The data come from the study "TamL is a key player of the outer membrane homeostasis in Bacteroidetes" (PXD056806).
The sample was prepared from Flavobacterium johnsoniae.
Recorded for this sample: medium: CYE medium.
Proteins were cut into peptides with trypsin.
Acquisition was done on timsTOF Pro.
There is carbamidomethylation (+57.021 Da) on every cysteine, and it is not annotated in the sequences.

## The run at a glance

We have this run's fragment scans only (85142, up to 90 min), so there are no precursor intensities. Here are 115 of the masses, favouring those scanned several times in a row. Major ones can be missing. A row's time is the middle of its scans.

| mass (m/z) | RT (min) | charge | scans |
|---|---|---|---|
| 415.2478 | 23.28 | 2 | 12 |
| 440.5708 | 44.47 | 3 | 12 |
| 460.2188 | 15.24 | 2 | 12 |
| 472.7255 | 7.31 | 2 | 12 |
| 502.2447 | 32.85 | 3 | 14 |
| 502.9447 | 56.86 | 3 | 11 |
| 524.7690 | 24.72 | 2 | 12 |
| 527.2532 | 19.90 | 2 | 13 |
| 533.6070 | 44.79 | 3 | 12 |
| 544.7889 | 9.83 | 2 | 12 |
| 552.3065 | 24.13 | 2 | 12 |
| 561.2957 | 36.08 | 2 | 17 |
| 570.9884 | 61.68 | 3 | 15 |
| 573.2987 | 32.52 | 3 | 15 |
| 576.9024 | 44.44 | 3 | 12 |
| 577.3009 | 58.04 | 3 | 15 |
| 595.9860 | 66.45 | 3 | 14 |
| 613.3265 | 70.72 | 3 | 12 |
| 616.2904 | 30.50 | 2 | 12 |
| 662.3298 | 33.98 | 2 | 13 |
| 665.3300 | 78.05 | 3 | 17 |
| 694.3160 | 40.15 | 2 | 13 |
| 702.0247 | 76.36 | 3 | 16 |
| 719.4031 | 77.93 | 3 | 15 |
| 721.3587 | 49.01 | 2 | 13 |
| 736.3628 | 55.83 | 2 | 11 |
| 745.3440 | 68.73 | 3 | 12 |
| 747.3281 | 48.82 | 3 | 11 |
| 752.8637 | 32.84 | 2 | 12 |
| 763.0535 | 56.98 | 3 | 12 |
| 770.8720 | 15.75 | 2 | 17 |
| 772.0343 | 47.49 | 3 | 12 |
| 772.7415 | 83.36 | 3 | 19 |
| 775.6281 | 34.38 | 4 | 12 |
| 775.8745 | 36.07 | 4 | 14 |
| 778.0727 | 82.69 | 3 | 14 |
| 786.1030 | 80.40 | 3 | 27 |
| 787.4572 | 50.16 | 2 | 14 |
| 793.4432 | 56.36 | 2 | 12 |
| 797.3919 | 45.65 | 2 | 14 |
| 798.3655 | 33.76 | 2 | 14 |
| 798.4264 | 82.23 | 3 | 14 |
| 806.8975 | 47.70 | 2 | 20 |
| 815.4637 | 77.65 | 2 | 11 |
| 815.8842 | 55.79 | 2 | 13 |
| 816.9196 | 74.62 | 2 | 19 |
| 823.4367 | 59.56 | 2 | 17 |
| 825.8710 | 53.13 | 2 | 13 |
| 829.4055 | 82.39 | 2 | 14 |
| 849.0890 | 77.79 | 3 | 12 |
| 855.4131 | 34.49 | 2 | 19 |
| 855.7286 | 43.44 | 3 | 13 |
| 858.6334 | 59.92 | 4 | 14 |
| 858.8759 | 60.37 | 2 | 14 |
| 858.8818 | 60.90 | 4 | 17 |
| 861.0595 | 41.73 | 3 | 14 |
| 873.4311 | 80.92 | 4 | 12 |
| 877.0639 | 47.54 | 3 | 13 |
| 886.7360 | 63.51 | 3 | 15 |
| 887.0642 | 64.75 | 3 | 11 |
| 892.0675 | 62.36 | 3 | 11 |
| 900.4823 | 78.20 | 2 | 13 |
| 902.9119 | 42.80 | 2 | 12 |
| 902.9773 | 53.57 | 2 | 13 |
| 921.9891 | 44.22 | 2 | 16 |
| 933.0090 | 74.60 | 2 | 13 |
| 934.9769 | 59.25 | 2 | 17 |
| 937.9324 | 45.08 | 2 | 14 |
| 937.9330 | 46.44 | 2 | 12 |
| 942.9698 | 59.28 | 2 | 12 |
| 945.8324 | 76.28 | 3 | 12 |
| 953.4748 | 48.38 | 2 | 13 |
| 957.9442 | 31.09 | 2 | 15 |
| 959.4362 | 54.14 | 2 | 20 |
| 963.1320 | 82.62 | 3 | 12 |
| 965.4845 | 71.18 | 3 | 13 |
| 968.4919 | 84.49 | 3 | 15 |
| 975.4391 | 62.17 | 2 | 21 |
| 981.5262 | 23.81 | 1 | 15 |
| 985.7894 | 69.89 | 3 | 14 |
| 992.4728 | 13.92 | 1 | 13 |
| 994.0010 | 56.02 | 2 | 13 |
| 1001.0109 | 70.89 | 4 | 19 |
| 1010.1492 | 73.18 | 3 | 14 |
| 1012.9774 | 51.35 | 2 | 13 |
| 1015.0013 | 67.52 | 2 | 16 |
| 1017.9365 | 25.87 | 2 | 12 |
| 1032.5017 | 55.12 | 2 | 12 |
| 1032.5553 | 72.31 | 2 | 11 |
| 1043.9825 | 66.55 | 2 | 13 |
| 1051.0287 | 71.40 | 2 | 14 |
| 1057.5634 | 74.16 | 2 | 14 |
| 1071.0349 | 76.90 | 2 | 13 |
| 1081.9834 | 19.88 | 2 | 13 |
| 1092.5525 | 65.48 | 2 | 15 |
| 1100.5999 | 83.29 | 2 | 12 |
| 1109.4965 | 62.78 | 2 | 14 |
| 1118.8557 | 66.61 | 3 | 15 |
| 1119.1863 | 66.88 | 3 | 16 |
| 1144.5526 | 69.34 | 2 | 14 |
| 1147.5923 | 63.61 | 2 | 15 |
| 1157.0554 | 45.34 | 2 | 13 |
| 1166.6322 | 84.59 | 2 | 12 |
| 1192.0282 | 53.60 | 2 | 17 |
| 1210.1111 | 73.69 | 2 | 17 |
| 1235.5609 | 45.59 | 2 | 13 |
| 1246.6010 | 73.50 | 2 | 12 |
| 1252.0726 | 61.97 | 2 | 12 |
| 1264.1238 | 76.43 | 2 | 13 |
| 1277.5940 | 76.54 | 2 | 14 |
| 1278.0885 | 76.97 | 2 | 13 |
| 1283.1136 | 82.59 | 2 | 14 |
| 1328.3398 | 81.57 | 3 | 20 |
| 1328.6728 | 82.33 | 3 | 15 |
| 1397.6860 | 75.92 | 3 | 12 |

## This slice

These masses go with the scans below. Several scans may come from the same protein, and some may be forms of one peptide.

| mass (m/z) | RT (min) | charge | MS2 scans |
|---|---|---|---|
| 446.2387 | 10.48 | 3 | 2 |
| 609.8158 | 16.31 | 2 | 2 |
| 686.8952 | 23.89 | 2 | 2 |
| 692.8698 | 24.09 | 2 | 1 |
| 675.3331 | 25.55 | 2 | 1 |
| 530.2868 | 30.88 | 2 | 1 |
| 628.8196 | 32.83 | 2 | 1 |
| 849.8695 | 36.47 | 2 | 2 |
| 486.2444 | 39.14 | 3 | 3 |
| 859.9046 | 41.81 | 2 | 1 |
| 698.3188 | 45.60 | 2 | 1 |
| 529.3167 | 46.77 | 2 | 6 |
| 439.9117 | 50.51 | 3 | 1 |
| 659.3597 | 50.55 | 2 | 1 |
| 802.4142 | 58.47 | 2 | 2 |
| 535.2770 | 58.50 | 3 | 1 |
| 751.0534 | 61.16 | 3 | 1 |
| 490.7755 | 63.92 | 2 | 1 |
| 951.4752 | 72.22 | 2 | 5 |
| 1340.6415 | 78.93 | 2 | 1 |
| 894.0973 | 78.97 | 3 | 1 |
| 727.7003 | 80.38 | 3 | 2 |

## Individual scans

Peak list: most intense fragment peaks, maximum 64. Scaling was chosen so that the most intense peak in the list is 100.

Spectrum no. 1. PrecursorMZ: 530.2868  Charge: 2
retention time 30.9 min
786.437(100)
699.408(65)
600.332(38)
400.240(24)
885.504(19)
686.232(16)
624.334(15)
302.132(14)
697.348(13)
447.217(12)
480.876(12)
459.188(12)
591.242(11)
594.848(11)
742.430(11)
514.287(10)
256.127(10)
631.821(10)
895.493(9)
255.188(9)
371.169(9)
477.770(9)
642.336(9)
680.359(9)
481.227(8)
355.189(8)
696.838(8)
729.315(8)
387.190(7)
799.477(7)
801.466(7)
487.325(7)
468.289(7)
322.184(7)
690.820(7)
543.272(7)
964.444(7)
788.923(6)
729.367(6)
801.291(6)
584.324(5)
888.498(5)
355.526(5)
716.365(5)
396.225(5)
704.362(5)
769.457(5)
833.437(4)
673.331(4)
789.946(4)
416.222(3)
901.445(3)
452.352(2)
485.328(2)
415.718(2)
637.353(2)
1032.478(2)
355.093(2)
Match: SSVSVDIQPK
Confidence: 90%
Protein: Predicted acyltransferase 3 (Fjoh_3387, A5FEG8)
Peak identities: y5 (600.33), y6 (699.41), y7 (786.44), y8 (885.50), y4-NH3 (468.29), y9-H2O^2 (477.77), b3-H2O (256.13), int. SVD (302.13)

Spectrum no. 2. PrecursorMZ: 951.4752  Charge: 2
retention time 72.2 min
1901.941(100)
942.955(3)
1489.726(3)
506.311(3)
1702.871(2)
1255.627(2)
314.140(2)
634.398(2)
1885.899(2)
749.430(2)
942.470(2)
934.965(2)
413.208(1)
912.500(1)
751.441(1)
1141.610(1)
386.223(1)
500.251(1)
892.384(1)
Match: AQNVSFDEVYDKFALR
Confidence: 99%
Protein: GTP pyrophosphokinase (SAMN05444388_10639, A0A1M5PTW2)
Peak identities: y4 (506.31), y5 (634.40), y6 (749.43), y7 (912.50), y10 (1255.63), y12 (1489.73), y14 (1702.87), b3 (314.14), b4 (413.21), b5 (500.25), parent-H2O^2 (942.47), parent-NH3^2 (942.96), parent (1901.94)

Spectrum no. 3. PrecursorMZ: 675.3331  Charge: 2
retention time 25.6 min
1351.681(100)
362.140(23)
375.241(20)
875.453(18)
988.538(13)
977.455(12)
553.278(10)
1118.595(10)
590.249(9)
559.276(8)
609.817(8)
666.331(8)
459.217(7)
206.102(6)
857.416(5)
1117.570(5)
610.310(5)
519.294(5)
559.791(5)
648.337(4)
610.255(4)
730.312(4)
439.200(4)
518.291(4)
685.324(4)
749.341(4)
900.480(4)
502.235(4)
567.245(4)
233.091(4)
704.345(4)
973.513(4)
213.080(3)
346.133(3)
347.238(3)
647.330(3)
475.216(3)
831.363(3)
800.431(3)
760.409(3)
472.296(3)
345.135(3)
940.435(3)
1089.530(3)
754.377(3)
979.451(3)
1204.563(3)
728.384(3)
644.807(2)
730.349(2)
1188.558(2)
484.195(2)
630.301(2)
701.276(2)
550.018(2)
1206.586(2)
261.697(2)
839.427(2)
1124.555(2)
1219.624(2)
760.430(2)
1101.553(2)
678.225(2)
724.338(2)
Match: MTEIDIEKENK
Confidence: 99%
Protein: GTP pyrophosphokinase (SAMN05444388_10639, A0A1M5PTW2)
Peak identities: y4 (518.29), y5 (647.33), y6 (760.43), y7 (875.45), y8 (988.54), y9 (1117.57), y10^2 (609.82), b2 (233.09), b3 (362.14), b4 (475.22), b5 (590.25), b9 (1089.53), y5-NH3 (630.30), b6-H2O (685.32), parent-H2O^2 (666.33)

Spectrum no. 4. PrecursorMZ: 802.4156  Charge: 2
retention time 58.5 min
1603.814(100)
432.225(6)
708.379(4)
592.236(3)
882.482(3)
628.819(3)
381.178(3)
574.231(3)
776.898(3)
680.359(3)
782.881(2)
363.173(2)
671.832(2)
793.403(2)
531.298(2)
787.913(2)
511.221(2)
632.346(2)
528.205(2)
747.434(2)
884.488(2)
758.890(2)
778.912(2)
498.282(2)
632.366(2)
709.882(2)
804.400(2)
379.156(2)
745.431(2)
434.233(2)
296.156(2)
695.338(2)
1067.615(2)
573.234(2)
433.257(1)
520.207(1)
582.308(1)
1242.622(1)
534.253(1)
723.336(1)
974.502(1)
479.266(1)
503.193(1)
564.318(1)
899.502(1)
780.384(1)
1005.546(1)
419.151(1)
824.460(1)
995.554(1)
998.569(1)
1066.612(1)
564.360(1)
Match: STGYEALHITVMGPK
Confidence: 99%
Protein: GTP pyrophosphokinase (SAMN05444388_10639, A0A1M5PTW2)
Peak identities: y4 (432.23), y5 (531.30), y6 (632.35), y7 (745.43), y8 (882.48), y9 (995.55), y9^2 (498.28), y10 (1066.61), y13^2 (708.38), y14^2 (758.89), b5-H2O (520.21), b13-H2O^2 (671.83), parent-H2O^2 (793.40), parent (1603.81)

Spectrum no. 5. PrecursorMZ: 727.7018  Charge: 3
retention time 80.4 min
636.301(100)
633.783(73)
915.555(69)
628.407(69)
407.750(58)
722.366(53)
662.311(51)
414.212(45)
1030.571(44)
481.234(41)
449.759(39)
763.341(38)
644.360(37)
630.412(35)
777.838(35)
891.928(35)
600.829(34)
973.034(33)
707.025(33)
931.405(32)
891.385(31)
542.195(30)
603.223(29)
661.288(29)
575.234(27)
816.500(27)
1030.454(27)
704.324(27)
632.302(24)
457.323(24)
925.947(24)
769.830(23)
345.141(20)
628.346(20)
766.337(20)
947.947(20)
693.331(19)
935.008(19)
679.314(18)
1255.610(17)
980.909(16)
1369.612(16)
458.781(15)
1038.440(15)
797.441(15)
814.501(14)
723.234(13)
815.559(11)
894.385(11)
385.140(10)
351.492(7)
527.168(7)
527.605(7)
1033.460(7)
Match: YKN[+0.9840]GATEESGLDTWLNLLR
Confidence: 80%
Could also be: something unlisted (20%)
Protein: GTP pyrophosphokinase (SAMN05444388_10639, A0A1M5PTW2), if the peptide is right
Peak identities: y5 (628.41), y6 (814.50), y6^2 (407.75), y7 (915.56), y8 (1030.57), y10^2 (600.83), y11^2 (644.36), b6 (636.30), b8 (894.39), b10 (1038.44), b12^2 (633.78), y7-NH3^2 (449.76), int. N[+0.9840]GAT (345.14), int. WLN (414.21)

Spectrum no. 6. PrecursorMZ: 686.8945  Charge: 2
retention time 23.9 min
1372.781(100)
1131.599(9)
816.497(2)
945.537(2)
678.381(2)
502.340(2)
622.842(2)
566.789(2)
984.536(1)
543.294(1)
Match: KIGEEGKELLTR
Confidence: 99%
Protein: GTP pyrophosphokinase (SAMN05444388_10639, A0A1M5PTW2)
Peak identities: y4 (502.34), y7 (816.50), y8 (945.54), y10 (1131.60), y11^2 (622.84), b9 (984.54), parent-NH3^2 (678.38), parent (1372.78)

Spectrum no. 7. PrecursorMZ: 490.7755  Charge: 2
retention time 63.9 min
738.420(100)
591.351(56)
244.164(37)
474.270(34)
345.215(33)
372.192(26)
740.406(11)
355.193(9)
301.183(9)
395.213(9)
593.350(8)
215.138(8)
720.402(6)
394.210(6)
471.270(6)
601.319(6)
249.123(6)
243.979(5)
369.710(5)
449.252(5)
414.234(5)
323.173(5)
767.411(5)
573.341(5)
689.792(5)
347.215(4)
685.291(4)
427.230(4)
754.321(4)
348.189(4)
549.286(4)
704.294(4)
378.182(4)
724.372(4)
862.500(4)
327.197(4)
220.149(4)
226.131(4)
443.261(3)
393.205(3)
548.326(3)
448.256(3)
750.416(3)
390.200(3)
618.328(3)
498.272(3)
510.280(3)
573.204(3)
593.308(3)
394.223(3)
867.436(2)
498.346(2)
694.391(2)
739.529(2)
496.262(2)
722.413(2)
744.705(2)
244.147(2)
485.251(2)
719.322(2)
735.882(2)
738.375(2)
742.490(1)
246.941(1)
Match: EIFVFTPK
Confidence: 90%
Protein: GTP pyrophosphokinase (SAMN05444388_10639, A0A1M5PTW2)
Peak identities: y2 (244.16), y3 (345.22), y5 (591.35), y6 (738.42), y6^2 (369.71), b3 (390.20), y3-H2O (327.20), y4-H2O (474.27), y5-H2O (573.34), y6-H2O (720.40), b3-H2O (372.19), b5-H2O (618.33), a2 (215.14), int. FT (249.12), int. VFT (348.19), int. FVF (394.21)

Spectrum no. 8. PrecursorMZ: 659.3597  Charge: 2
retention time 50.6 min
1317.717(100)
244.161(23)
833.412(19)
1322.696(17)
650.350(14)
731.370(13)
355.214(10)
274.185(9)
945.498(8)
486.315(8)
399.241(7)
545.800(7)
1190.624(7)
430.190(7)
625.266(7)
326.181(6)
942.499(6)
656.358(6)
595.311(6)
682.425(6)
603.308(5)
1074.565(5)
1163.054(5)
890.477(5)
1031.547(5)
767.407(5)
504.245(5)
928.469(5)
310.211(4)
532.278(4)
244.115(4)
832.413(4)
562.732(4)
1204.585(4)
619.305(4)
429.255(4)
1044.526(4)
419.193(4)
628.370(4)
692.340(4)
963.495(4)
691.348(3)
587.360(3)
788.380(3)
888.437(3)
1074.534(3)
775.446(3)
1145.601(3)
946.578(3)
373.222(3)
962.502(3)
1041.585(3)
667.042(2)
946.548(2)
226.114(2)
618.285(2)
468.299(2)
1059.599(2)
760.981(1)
Match: KMILTLNDDVR
Confidence: 99%
Protein: GTP pyrophosphokinase (SAMN05444388_10639, A0A1M5PTW2)
Peak identities: y2 (274.19), y4 (504.25), y5 (618.29), y6 (731.37), y7 (832.41), y8 (945.50), y10^2 (595.31), b3 (373.22), b4 (486.32), b5 (587.36), b9 (1044.53), y8-NH3 (928.47), b3-H2O (355.21), b4-H2O (468.30), b6-H2O (682.43), parent-H2O^2 (650.35), parent (1317.72)

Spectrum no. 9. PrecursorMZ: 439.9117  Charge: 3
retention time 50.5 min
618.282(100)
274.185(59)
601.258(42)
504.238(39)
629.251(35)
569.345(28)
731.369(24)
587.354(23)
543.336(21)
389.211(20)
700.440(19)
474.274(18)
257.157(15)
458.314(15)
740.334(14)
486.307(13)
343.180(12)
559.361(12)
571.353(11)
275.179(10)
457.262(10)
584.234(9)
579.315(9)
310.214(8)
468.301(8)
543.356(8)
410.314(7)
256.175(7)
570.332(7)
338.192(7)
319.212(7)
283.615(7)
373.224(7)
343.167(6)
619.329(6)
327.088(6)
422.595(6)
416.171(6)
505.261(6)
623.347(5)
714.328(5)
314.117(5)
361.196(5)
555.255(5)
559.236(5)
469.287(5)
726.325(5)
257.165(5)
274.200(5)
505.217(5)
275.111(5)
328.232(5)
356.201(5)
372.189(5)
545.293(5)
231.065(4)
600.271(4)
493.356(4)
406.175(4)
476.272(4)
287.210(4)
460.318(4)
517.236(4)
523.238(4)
Same neutral mass as scan 8, at another charge and at about the same time. Recurring here: scan 8's b3, b4, b5, y2, y4, y5 and y6.
Match: KMILTLNDDVR
Confidence: 99%
Protein: GTP pyrophosphokinase (SAMN05444388_10639, A0A1M5PTW2)
Peak identities: y2 (274.19), y3 (389.21), y4 (504.24), y5 (618.28), y6 (731.37), b3 (373.22), b4 (486.31), b5 (587.35), b6 (700.44), y2-H2O (256.18), y2-NH3 (257.16), y3-NH3 (372.19), y5-H2O (600.27), y5-NH3 (601.26), b3-NH3 (356.20), b4-H2O (468.30), b4-NH3 (469.29), b5-H2O (569.35), b5-NH3 (570.33), a4 (458.31), a5 (559.36)

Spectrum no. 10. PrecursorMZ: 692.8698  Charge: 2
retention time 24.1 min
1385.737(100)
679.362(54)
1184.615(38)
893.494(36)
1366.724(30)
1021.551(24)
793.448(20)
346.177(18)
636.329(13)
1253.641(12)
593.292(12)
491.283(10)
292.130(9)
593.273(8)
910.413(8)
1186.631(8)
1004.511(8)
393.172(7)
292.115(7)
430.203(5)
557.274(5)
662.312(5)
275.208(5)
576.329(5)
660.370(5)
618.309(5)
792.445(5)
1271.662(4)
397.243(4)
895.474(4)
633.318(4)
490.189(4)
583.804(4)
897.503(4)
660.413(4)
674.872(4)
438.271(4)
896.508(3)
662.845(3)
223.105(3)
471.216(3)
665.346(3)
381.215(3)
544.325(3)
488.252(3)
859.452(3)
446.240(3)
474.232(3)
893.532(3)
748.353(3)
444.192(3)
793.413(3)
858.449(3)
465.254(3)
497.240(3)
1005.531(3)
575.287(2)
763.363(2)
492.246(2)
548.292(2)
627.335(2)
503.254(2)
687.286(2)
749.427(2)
Match: ISYQTLSTTDKK
Confidence: 99%
Protein: GTP pyrophosphokinase (SAMN05444388_10639, A0A1M5PTW2)
Peak identities: y2 (275.21), y4 (491.28), y6 (679.36), y7 (792.45), y8 (893.49), y9 (1021.55), y10 (1184.62), y11 (1271.66), y11^2 (636.33), b4 (492.25), b5 (593.29), b7 (793.41), y10-H2O^2 (583.80), y11-H2O (1253.64), b3-H2O (346.18), b4-H2O (474.23), b5-H2O (575.29), int. YQ (292.13)

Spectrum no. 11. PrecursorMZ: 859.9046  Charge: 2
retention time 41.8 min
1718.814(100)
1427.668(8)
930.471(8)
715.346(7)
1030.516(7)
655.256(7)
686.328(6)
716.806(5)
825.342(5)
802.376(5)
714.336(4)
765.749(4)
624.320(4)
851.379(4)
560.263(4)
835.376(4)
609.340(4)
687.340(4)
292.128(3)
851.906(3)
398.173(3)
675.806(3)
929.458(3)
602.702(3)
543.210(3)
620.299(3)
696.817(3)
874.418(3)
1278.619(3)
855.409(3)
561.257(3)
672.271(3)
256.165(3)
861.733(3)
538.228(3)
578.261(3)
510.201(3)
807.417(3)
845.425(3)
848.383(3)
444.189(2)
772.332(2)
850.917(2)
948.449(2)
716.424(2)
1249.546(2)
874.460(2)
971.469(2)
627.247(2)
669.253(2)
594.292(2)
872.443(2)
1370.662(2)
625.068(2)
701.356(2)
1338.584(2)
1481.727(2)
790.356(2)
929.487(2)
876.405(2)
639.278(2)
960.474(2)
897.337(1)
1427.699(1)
Match: no peptide assigned

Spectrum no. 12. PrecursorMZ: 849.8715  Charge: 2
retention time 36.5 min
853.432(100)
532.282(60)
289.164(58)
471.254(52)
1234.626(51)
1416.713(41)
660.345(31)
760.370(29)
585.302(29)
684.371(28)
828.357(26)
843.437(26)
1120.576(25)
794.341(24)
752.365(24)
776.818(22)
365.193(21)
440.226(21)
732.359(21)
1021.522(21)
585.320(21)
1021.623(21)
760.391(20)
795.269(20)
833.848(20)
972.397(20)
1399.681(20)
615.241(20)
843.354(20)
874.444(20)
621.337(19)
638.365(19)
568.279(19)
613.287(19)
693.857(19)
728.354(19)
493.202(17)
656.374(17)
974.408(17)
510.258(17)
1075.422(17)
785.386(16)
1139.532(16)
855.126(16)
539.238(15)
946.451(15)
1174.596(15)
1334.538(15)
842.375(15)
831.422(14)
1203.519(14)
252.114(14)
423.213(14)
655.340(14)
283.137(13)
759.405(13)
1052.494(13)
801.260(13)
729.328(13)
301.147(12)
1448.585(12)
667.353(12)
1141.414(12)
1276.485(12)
Match: LHNMQTMDSMAEYK
Confidence: 90%
Protein: GTP pyrophosphokinase (SAMN05444388_10639, A0A1M5PTW2)
Peak identities: y4 (510.26), y7 (843.35), y8 (974.41), y10 (1203.52), y11 (1334.54), y12 (1448.59), b3 (365.19), b13^2 (776.82)

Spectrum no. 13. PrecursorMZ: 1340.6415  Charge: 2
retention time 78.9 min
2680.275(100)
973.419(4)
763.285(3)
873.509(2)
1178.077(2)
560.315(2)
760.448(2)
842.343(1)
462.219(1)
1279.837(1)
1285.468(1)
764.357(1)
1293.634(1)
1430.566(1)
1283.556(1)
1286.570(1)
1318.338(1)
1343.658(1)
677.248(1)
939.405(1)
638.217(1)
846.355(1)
Match: LSQCCNPIPGDDVFGFVTINEGIK
Confidence: 60%
Could also be: something unlisted (40%)
Protein: GTP pyrophosphokinase (SAMN05444388_10639, A0A1M5PTW2), if the peptide is right
Peak identities: y8 (873.51), b6 (763.29), b8 (973.42), b7-H2O (842.34), parent (2680.28)

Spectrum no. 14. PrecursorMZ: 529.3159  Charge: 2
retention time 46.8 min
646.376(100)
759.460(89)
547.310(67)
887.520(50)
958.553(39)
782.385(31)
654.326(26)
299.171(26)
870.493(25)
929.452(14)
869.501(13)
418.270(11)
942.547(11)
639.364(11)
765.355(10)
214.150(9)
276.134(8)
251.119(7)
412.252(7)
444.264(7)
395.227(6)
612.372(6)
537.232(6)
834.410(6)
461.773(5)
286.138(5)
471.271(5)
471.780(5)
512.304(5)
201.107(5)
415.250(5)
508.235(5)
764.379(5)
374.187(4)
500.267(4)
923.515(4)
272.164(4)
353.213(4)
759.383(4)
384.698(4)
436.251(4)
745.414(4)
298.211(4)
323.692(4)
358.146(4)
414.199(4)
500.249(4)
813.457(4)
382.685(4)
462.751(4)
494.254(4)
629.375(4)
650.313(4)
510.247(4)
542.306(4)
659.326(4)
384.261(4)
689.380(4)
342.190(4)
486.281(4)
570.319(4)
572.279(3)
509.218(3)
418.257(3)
Match: VAQLVEGLTK
Confidence: 99%
Protein: GTP pyrophosphokinase (SAMN05444388_10639, A0A1M5PTW2)
Peak identities: y4 (418.27), y5 (547.31), y6 (646.38), y6^2 (323.69), y7 (759.46), y8 (887.52), y8^2 (444.26), y9 (958.55), b3 (299.17), b4 (412.25), y8-H2O (869.50), y8-NH3 (870.49), y9-NH3^2 (471.27), b4-NH3 (395.23), a4 (384.26), int. VEG (286.14)

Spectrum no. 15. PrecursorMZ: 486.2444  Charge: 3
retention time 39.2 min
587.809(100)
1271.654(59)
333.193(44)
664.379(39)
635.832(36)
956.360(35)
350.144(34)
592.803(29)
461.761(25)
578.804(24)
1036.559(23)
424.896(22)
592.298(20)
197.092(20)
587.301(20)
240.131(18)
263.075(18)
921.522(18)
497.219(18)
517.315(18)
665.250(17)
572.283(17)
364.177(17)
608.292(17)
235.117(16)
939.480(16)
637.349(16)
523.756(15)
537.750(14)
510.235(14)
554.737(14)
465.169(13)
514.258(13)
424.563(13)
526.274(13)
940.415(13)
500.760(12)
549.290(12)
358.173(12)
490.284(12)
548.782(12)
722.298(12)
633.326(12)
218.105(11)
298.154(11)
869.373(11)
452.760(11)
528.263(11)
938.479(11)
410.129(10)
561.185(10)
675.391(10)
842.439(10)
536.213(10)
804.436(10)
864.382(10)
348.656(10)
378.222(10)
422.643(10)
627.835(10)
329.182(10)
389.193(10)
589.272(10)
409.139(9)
Match: ADPHDEKFIAWK
Confidence: 99%
Protein: GTP pyrophosphokinase (SAMN05444388_10639, A0A1M5PTW2)
Peak identities: y2 (333.19), y4 (517.32), y5 (664.38), y7 (921.52), y8 (1036.56), y9^2 (587.30), y10^2 (635.83), b5 (536.21), b6 (665.25), b8 (940.42), y9-NH3^2 (578.80), int. DPH (350.14)

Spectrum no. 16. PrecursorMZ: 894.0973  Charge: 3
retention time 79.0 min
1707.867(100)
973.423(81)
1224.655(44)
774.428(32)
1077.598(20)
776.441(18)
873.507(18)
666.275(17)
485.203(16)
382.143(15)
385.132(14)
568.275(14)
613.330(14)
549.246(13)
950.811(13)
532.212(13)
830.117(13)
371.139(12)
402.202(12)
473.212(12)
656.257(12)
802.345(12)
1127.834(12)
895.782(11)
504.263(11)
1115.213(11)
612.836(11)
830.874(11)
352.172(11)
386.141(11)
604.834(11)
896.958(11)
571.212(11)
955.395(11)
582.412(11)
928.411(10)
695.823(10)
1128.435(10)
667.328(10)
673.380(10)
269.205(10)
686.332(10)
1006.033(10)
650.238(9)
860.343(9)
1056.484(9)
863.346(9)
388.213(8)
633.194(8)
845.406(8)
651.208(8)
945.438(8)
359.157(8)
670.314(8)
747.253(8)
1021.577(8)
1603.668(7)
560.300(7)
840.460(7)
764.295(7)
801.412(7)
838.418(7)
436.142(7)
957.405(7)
Match: LSQCCNPIPGDDVFGFVTINEGIK
Confidence: 90%
Protein: GTP pyrophosphokinase (SAMN05444388_10639, A0A1M5PTW2)
Peak identities: y5 (560.30), y6 (673.38), y7 (774.43), y8 (873.51), y10 (1077.60), y11 (1224.66), y11^2 (612.84), y16 (1707.87), b7 (860.34), b8 (973.42), b14 (1603.67), b8-H2O (955.40)

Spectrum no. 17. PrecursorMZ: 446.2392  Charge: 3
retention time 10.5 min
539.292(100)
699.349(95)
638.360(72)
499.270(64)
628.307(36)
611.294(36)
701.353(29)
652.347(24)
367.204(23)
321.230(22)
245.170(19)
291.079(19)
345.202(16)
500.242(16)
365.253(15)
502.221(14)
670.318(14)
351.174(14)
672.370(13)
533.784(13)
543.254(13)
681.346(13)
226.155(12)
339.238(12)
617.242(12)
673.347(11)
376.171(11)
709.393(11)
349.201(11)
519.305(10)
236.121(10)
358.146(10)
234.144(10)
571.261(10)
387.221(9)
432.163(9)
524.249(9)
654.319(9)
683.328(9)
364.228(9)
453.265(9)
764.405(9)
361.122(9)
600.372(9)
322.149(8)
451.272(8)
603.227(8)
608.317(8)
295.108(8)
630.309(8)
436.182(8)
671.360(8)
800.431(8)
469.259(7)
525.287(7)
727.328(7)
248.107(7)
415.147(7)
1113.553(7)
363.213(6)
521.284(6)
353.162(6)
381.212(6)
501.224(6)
Match: KPICEAVASHPK
Confidence: 99%
Protein: Prephenate dehydrogenase (BKM63_03930, A0A1J7BY93)
Peak identities: y5 (539.29), y6 (638.36), y7 (709.39), b2 (226.16), b3 (339.24), b4 (499.27), b5 (628.31), b6 (699.35), y3-H2O (363.21), y5-H2O (521.28), b3-H2O (321.23), int. SHP (322.15), int. PICEAV (670.32)

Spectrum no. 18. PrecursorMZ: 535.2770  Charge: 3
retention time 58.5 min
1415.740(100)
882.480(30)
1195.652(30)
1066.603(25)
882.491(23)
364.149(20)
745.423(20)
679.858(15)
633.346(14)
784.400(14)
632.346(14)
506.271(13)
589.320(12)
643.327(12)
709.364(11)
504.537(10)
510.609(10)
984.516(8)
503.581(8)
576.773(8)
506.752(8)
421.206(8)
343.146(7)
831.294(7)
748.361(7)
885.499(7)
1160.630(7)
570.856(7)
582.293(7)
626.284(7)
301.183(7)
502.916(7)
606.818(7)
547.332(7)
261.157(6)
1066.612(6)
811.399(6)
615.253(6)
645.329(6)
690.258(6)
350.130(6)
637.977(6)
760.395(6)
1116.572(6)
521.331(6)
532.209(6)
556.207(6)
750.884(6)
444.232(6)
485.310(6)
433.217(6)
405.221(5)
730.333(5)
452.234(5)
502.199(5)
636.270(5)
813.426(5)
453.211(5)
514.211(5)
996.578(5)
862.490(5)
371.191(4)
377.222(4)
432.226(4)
Same neutral mass as scan 4, in a different charge state and at about the same time. The peaks in common include that scan's y4, y6, y7, y8 and y10.
Match: STGYEALHITVMGPK
Confidence: 99%
Protein: GTP pyrophosphokinase (SAMN05444388_10639, A0A1M5PTW2)
Peak identities: y3 (301.18), y4 (432.23), y6 (632.35), y7 (745.42), y8 (882.49), y10 (1066.61), y11 (1195.65), y12^2 (679.86), y13 (1415.74), y11-H2O^2 (589.32), b12-H2O^2 (643.33), int. YEA (364.15)

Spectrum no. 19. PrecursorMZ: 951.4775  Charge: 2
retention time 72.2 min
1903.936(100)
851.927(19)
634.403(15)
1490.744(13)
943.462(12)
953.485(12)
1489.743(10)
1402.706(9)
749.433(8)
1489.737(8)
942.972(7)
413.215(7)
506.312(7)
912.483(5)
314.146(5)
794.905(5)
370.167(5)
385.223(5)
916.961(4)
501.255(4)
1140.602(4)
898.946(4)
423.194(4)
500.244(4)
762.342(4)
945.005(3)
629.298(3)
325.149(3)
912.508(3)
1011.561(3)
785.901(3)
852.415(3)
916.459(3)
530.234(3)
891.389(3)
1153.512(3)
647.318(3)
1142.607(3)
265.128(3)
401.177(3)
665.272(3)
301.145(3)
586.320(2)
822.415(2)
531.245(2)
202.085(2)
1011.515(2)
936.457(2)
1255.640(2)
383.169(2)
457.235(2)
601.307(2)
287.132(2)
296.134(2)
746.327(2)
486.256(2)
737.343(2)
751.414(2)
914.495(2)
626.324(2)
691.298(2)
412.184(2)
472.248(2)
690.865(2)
The same precursor as scan 2 and at about the same time. Shared peaks include that scan's b4, b5, y4, y5, y6, y7, y10 and y12.
Match: AQNVSFDEVYDKFALR
Confidence: 99%
Protein: GTP pyrophosphokinase (SAMN05444388_10639, A0A1M5PTW2)
Peak identities: y4 (506.31), y5 (634.40), y6 (749.43), y7 (912.48), y8 (1011.56), y9 (1140.60), y10 (1255.64), y11 (1402.71), y12 (1489.74), y13^2 (794.91), y14^2 (851.93), b3 (314.15), b4 (413.22), b5 (500.24), b6 (647.32), b7 (762.34), b8 (891.39), b10 (1153.51), y13-H2O^2 (785.90), b3-H2O (296.13), b6-H2O (629.30), a4 (385.22), a5 (472.25), parent-NH3^2 (942.97), y12 isotope (1490.74)

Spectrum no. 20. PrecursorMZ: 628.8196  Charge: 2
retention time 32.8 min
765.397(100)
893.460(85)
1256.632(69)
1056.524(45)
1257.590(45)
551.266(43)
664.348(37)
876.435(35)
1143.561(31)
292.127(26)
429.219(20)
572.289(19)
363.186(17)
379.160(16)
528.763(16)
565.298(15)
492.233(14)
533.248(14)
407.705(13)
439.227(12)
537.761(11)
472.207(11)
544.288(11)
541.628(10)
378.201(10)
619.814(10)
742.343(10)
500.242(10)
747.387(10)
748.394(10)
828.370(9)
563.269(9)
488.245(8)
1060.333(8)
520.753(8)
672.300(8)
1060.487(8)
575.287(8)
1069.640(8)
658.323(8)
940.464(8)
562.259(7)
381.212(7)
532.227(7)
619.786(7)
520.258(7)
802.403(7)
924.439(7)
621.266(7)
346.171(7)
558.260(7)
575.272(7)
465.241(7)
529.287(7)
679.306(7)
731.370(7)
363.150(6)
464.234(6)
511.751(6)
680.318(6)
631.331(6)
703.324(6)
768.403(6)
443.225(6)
Compared with scan 10, the neutral mass is about 128.10 Da lighter. Moved by the same mass: scan 10's y4 to 363.19 (y3 here), y6 to 551.27 (y5 here), y7 to 664.35 (y6 here), y8 to 765.40 (y7 here), y9 to 893.46 (y8 here).
Match: ISYQTLSTTDK
Confidence: 99%
Protein: GTP pyrophosphokinase (SAMN05444388_10639, A0A1M5PTW2)
Peak identities: y3 (363.19), y4 (464.23), y5 (551.27), y6 (664.35), y7 (765.40), y8 (893.46), y9 (1056.52), y9^2 (528.76), y10 (1143.56), y5-H2O (533.25), y7-H2O (747.39), y9-NH3^2 (520.26), y10-H2O^2 (563.27), b3-H2O (346.17), b5-H2O (575.29), b8-H2O (876.44), parent-H2O^2 (619.81), parent (1256.63), int. YQ (292.13), int. SYQ (379.16)

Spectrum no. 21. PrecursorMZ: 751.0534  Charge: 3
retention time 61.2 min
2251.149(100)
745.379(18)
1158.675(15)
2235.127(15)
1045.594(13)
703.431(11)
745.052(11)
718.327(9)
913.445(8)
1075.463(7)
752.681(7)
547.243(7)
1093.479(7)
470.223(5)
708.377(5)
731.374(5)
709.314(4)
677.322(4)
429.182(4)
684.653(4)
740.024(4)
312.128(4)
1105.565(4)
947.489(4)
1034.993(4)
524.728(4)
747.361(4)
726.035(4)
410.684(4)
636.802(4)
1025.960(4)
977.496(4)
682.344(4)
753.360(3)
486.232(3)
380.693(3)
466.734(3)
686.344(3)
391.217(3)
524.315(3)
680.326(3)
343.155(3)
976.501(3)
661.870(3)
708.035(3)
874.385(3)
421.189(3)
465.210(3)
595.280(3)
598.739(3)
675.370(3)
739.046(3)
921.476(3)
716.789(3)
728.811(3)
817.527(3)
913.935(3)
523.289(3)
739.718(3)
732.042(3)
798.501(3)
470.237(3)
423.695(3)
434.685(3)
Match: ETKEQQDAYINDISEVIKK
Confidence: 60%
Could also be: something unlisted (40%)
Protein: GTP pyrophosphokinase (SAMN05444388_10639, A0A1M5PTW2), if the peptide is right
Peak identities: y6 (703.43), y9 (1045.59), y9^2 (523.29), y10 (1158.68), y18^3 (708.04), b9 (1093.48), b9^2 (547.24), b12^2 (718.33), y7-H2O (798.50), b4-H2O (470.22), b7-H2O^2 (421.19), b9-H2O (1075.46), b10-NH3^2 (595.28), b12-H2O^2 (709.31), b15-NH3^2 (874.39), parent-H2O^3 (745.05), parent-NH3^3 (745.38), parent (2251.15)

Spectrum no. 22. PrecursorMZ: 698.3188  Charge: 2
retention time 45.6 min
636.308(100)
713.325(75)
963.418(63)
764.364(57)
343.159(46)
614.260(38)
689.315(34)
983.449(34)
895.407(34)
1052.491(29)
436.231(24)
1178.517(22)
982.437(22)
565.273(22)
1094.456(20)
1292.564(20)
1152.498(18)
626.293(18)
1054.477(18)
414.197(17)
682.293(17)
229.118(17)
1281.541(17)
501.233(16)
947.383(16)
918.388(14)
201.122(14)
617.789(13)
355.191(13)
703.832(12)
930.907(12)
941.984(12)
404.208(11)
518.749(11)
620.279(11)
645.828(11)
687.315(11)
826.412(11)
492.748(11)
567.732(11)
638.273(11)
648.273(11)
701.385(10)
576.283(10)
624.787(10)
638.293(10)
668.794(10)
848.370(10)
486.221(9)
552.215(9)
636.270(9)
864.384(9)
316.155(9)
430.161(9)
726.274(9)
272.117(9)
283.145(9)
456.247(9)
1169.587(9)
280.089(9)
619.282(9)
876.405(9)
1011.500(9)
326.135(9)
Match: DLNASMQAENFR
Confidence: 99%
Protein: GTP pyrophosphokinase (SAMN05444388_10639, A0A1M5PTW2)
Peak identities: y3 (436.23), y4 (565.27), y5 (636.31), y6 (764.36), y7 (895.41), y8 (982.44), b2 (229.12), b3 (343.16), b4 (414.20), b5 (501.23), y5-NH3 (619.28), b3-NH3 (326.14), b6-H2O (614.26), a2 (201.12), parent-H2O^2 (689.32)
Probably mixed in: LEGMSYSQFM[+15.9949]GK/2 at m/z 697.31, with y5 (626.29), y6 (713.33), y8 (963.42), y9 (1094.46)

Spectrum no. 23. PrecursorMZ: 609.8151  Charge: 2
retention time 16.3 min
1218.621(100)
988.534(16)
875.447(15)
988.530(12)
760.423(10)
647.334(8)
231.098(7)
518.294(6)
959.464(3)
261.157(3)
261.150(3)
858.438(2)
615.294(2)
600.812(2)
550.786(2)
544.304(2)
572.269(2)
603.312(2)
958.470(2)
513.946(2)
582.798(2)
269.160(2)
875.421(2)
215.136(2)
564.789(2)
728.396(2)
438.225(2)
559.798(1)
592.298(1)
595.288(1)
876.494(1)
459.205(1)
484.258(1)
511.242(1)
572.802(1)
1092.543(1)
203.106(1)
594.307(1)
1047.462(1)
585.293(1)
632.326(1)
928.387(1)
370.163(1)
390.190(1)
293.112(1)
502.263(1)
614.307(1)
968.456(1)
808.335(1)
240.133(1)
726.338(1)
Compared with scan 3, this peptide measures about 131.04 Da lighter. The peaks in common include scan 3's y4, y5, y6, y7 and y8. Moved by the same mass: that scan's b3 to 231.10 (b2 here), b5 to 459.21 (b4 here).
Match: TEIDIEKENK
Confidence: 99%
Protein: GTP pyrophosphokinase (SAMN05444388_10639, A0A1M5PTW2)
Peak identities: y2 (261.16), y4 (518.29), y5 (647.33), y6 (760.42), y7 (875.45), y7^2 (438.23), y8 (988.53), b2 (231.10), b4 (459.21), b8 (958.47), y7-NH3 (858.44), y9-NH3^2 (550.79), a2 (203.11), parent-H2O^2 (600.81), parent (1218.62)

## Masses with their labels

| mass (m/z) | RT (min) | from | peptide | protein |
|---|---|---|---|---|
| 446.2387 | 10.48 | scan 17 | KPICEAVASHPK | Prephenate dehydrogenase (A0A1J7BY93) |
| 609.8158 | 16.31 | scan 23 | TEIDIEKENK | GTP pyrophosphokinase (A0A1M5PTW2) |
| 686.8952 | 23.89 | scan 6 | KIGEEGKELLTR | GTP pyrophosphokinase (A0A1M5PTW2) |
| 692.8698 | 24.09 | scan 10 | ISYQTLSTTDKK | GTP pyrophosphokinase (A0A1M5PTW2) |
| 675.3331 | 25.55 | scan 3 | MTEIDIEKENK | GTP pyrophosphokinase (A0A1M5PTW2) |
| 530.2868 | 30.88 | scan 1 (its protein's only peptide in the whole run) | SSVSVDIQPK | Predicted acyltransferase 3 (A5FEG8) (rests on one peptide) |
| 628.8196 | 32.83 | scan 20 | ISYQTLSTTDK | GTP pyrophosphokinase (A0A1M5PTW2) |
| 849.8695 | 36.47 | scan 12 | LHNMQTMDSMAEYK | GTP pyrophosphokinase (A0A1M5PTW2) |
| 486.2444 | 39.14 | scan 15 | ADPHDEKFIAWK | GTP pyrophosphokinase (A0A1M5PTW2) |
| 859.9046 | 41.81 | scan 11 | unassigned | - |
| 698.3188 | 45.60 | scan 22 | DLNASMQAENFR | GTP pyrophosphokinase (A0A1M5PTW2) |
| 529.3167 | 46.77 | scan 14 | VAQLVEGLTK | GTP pyrophosphokinase (A0A1M5PTW2) |
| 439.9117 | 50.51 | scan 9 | KMILTLNDDVR | GTP pyrophosphokinase (A0A1M5PTW2) |
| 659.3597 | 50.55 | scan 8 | KMILTLNDDVR | GTP pyrophosphokinase (A0A1M5PTW2) |
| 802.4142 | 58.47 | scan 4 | STGYEALHITVMGPK | GTP pyrophosphokinase (A0A1M5PTW2) |
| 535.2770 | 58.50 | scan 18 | STGYEALHITVMGPK | GTP pyrophosphokinase (A0A1M5PTW2) |
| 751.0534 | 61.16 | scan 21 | ETKEQQDAYINDISEVIKK (uncertain) | GTP pyrophosphokinase (A0A1M5PTW2), if the peptide is right |
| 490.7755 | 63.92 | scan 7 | EIFVFTPK | GTP pyrophosphokinase (A0A1M5PTW2) |
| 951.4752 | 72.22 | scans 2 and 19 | AQNVSFDEVYDKFALR | GTP pyrophosphokinase (A0A1M5PTW2) |
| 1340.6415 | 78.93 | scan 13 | LSQCCNPIPGDDVFGFVTINEGIK (uncertain) | GTP pyrophosphokinase (A0A1M5PTW2), if the peptide is right |
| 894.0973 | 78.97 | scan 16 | LSQCCNPIPGDDVFGFVTINEGIK | GTP pyrophosphokinase (A0A1M5PTW2) |
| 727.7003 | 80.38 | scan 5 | YKN[+0.9840]GATEESGLDTWLNLLR (uncertain) | GTP pyrophosphokinase (A0A1M5PTW2), if the peptide is right |

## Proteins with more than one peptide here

- Scans 2, 3, 4, 6, 7, 8, 9, 10, 12, 14, 15, 16, 18, 19, 20, 22 and 23: 14 peptides of GTP pyrophosphokinase (SAMN05444388_10639, A0A1M5PTW2). These scans cover residues 1-11, 23-34, 107-116, 123-145, 155-168, 263-278, 283-294, 319-333, 403-410, 496-507 and 606-629 of its 740 residues. Scans 5, 13 and 21 may belong here too.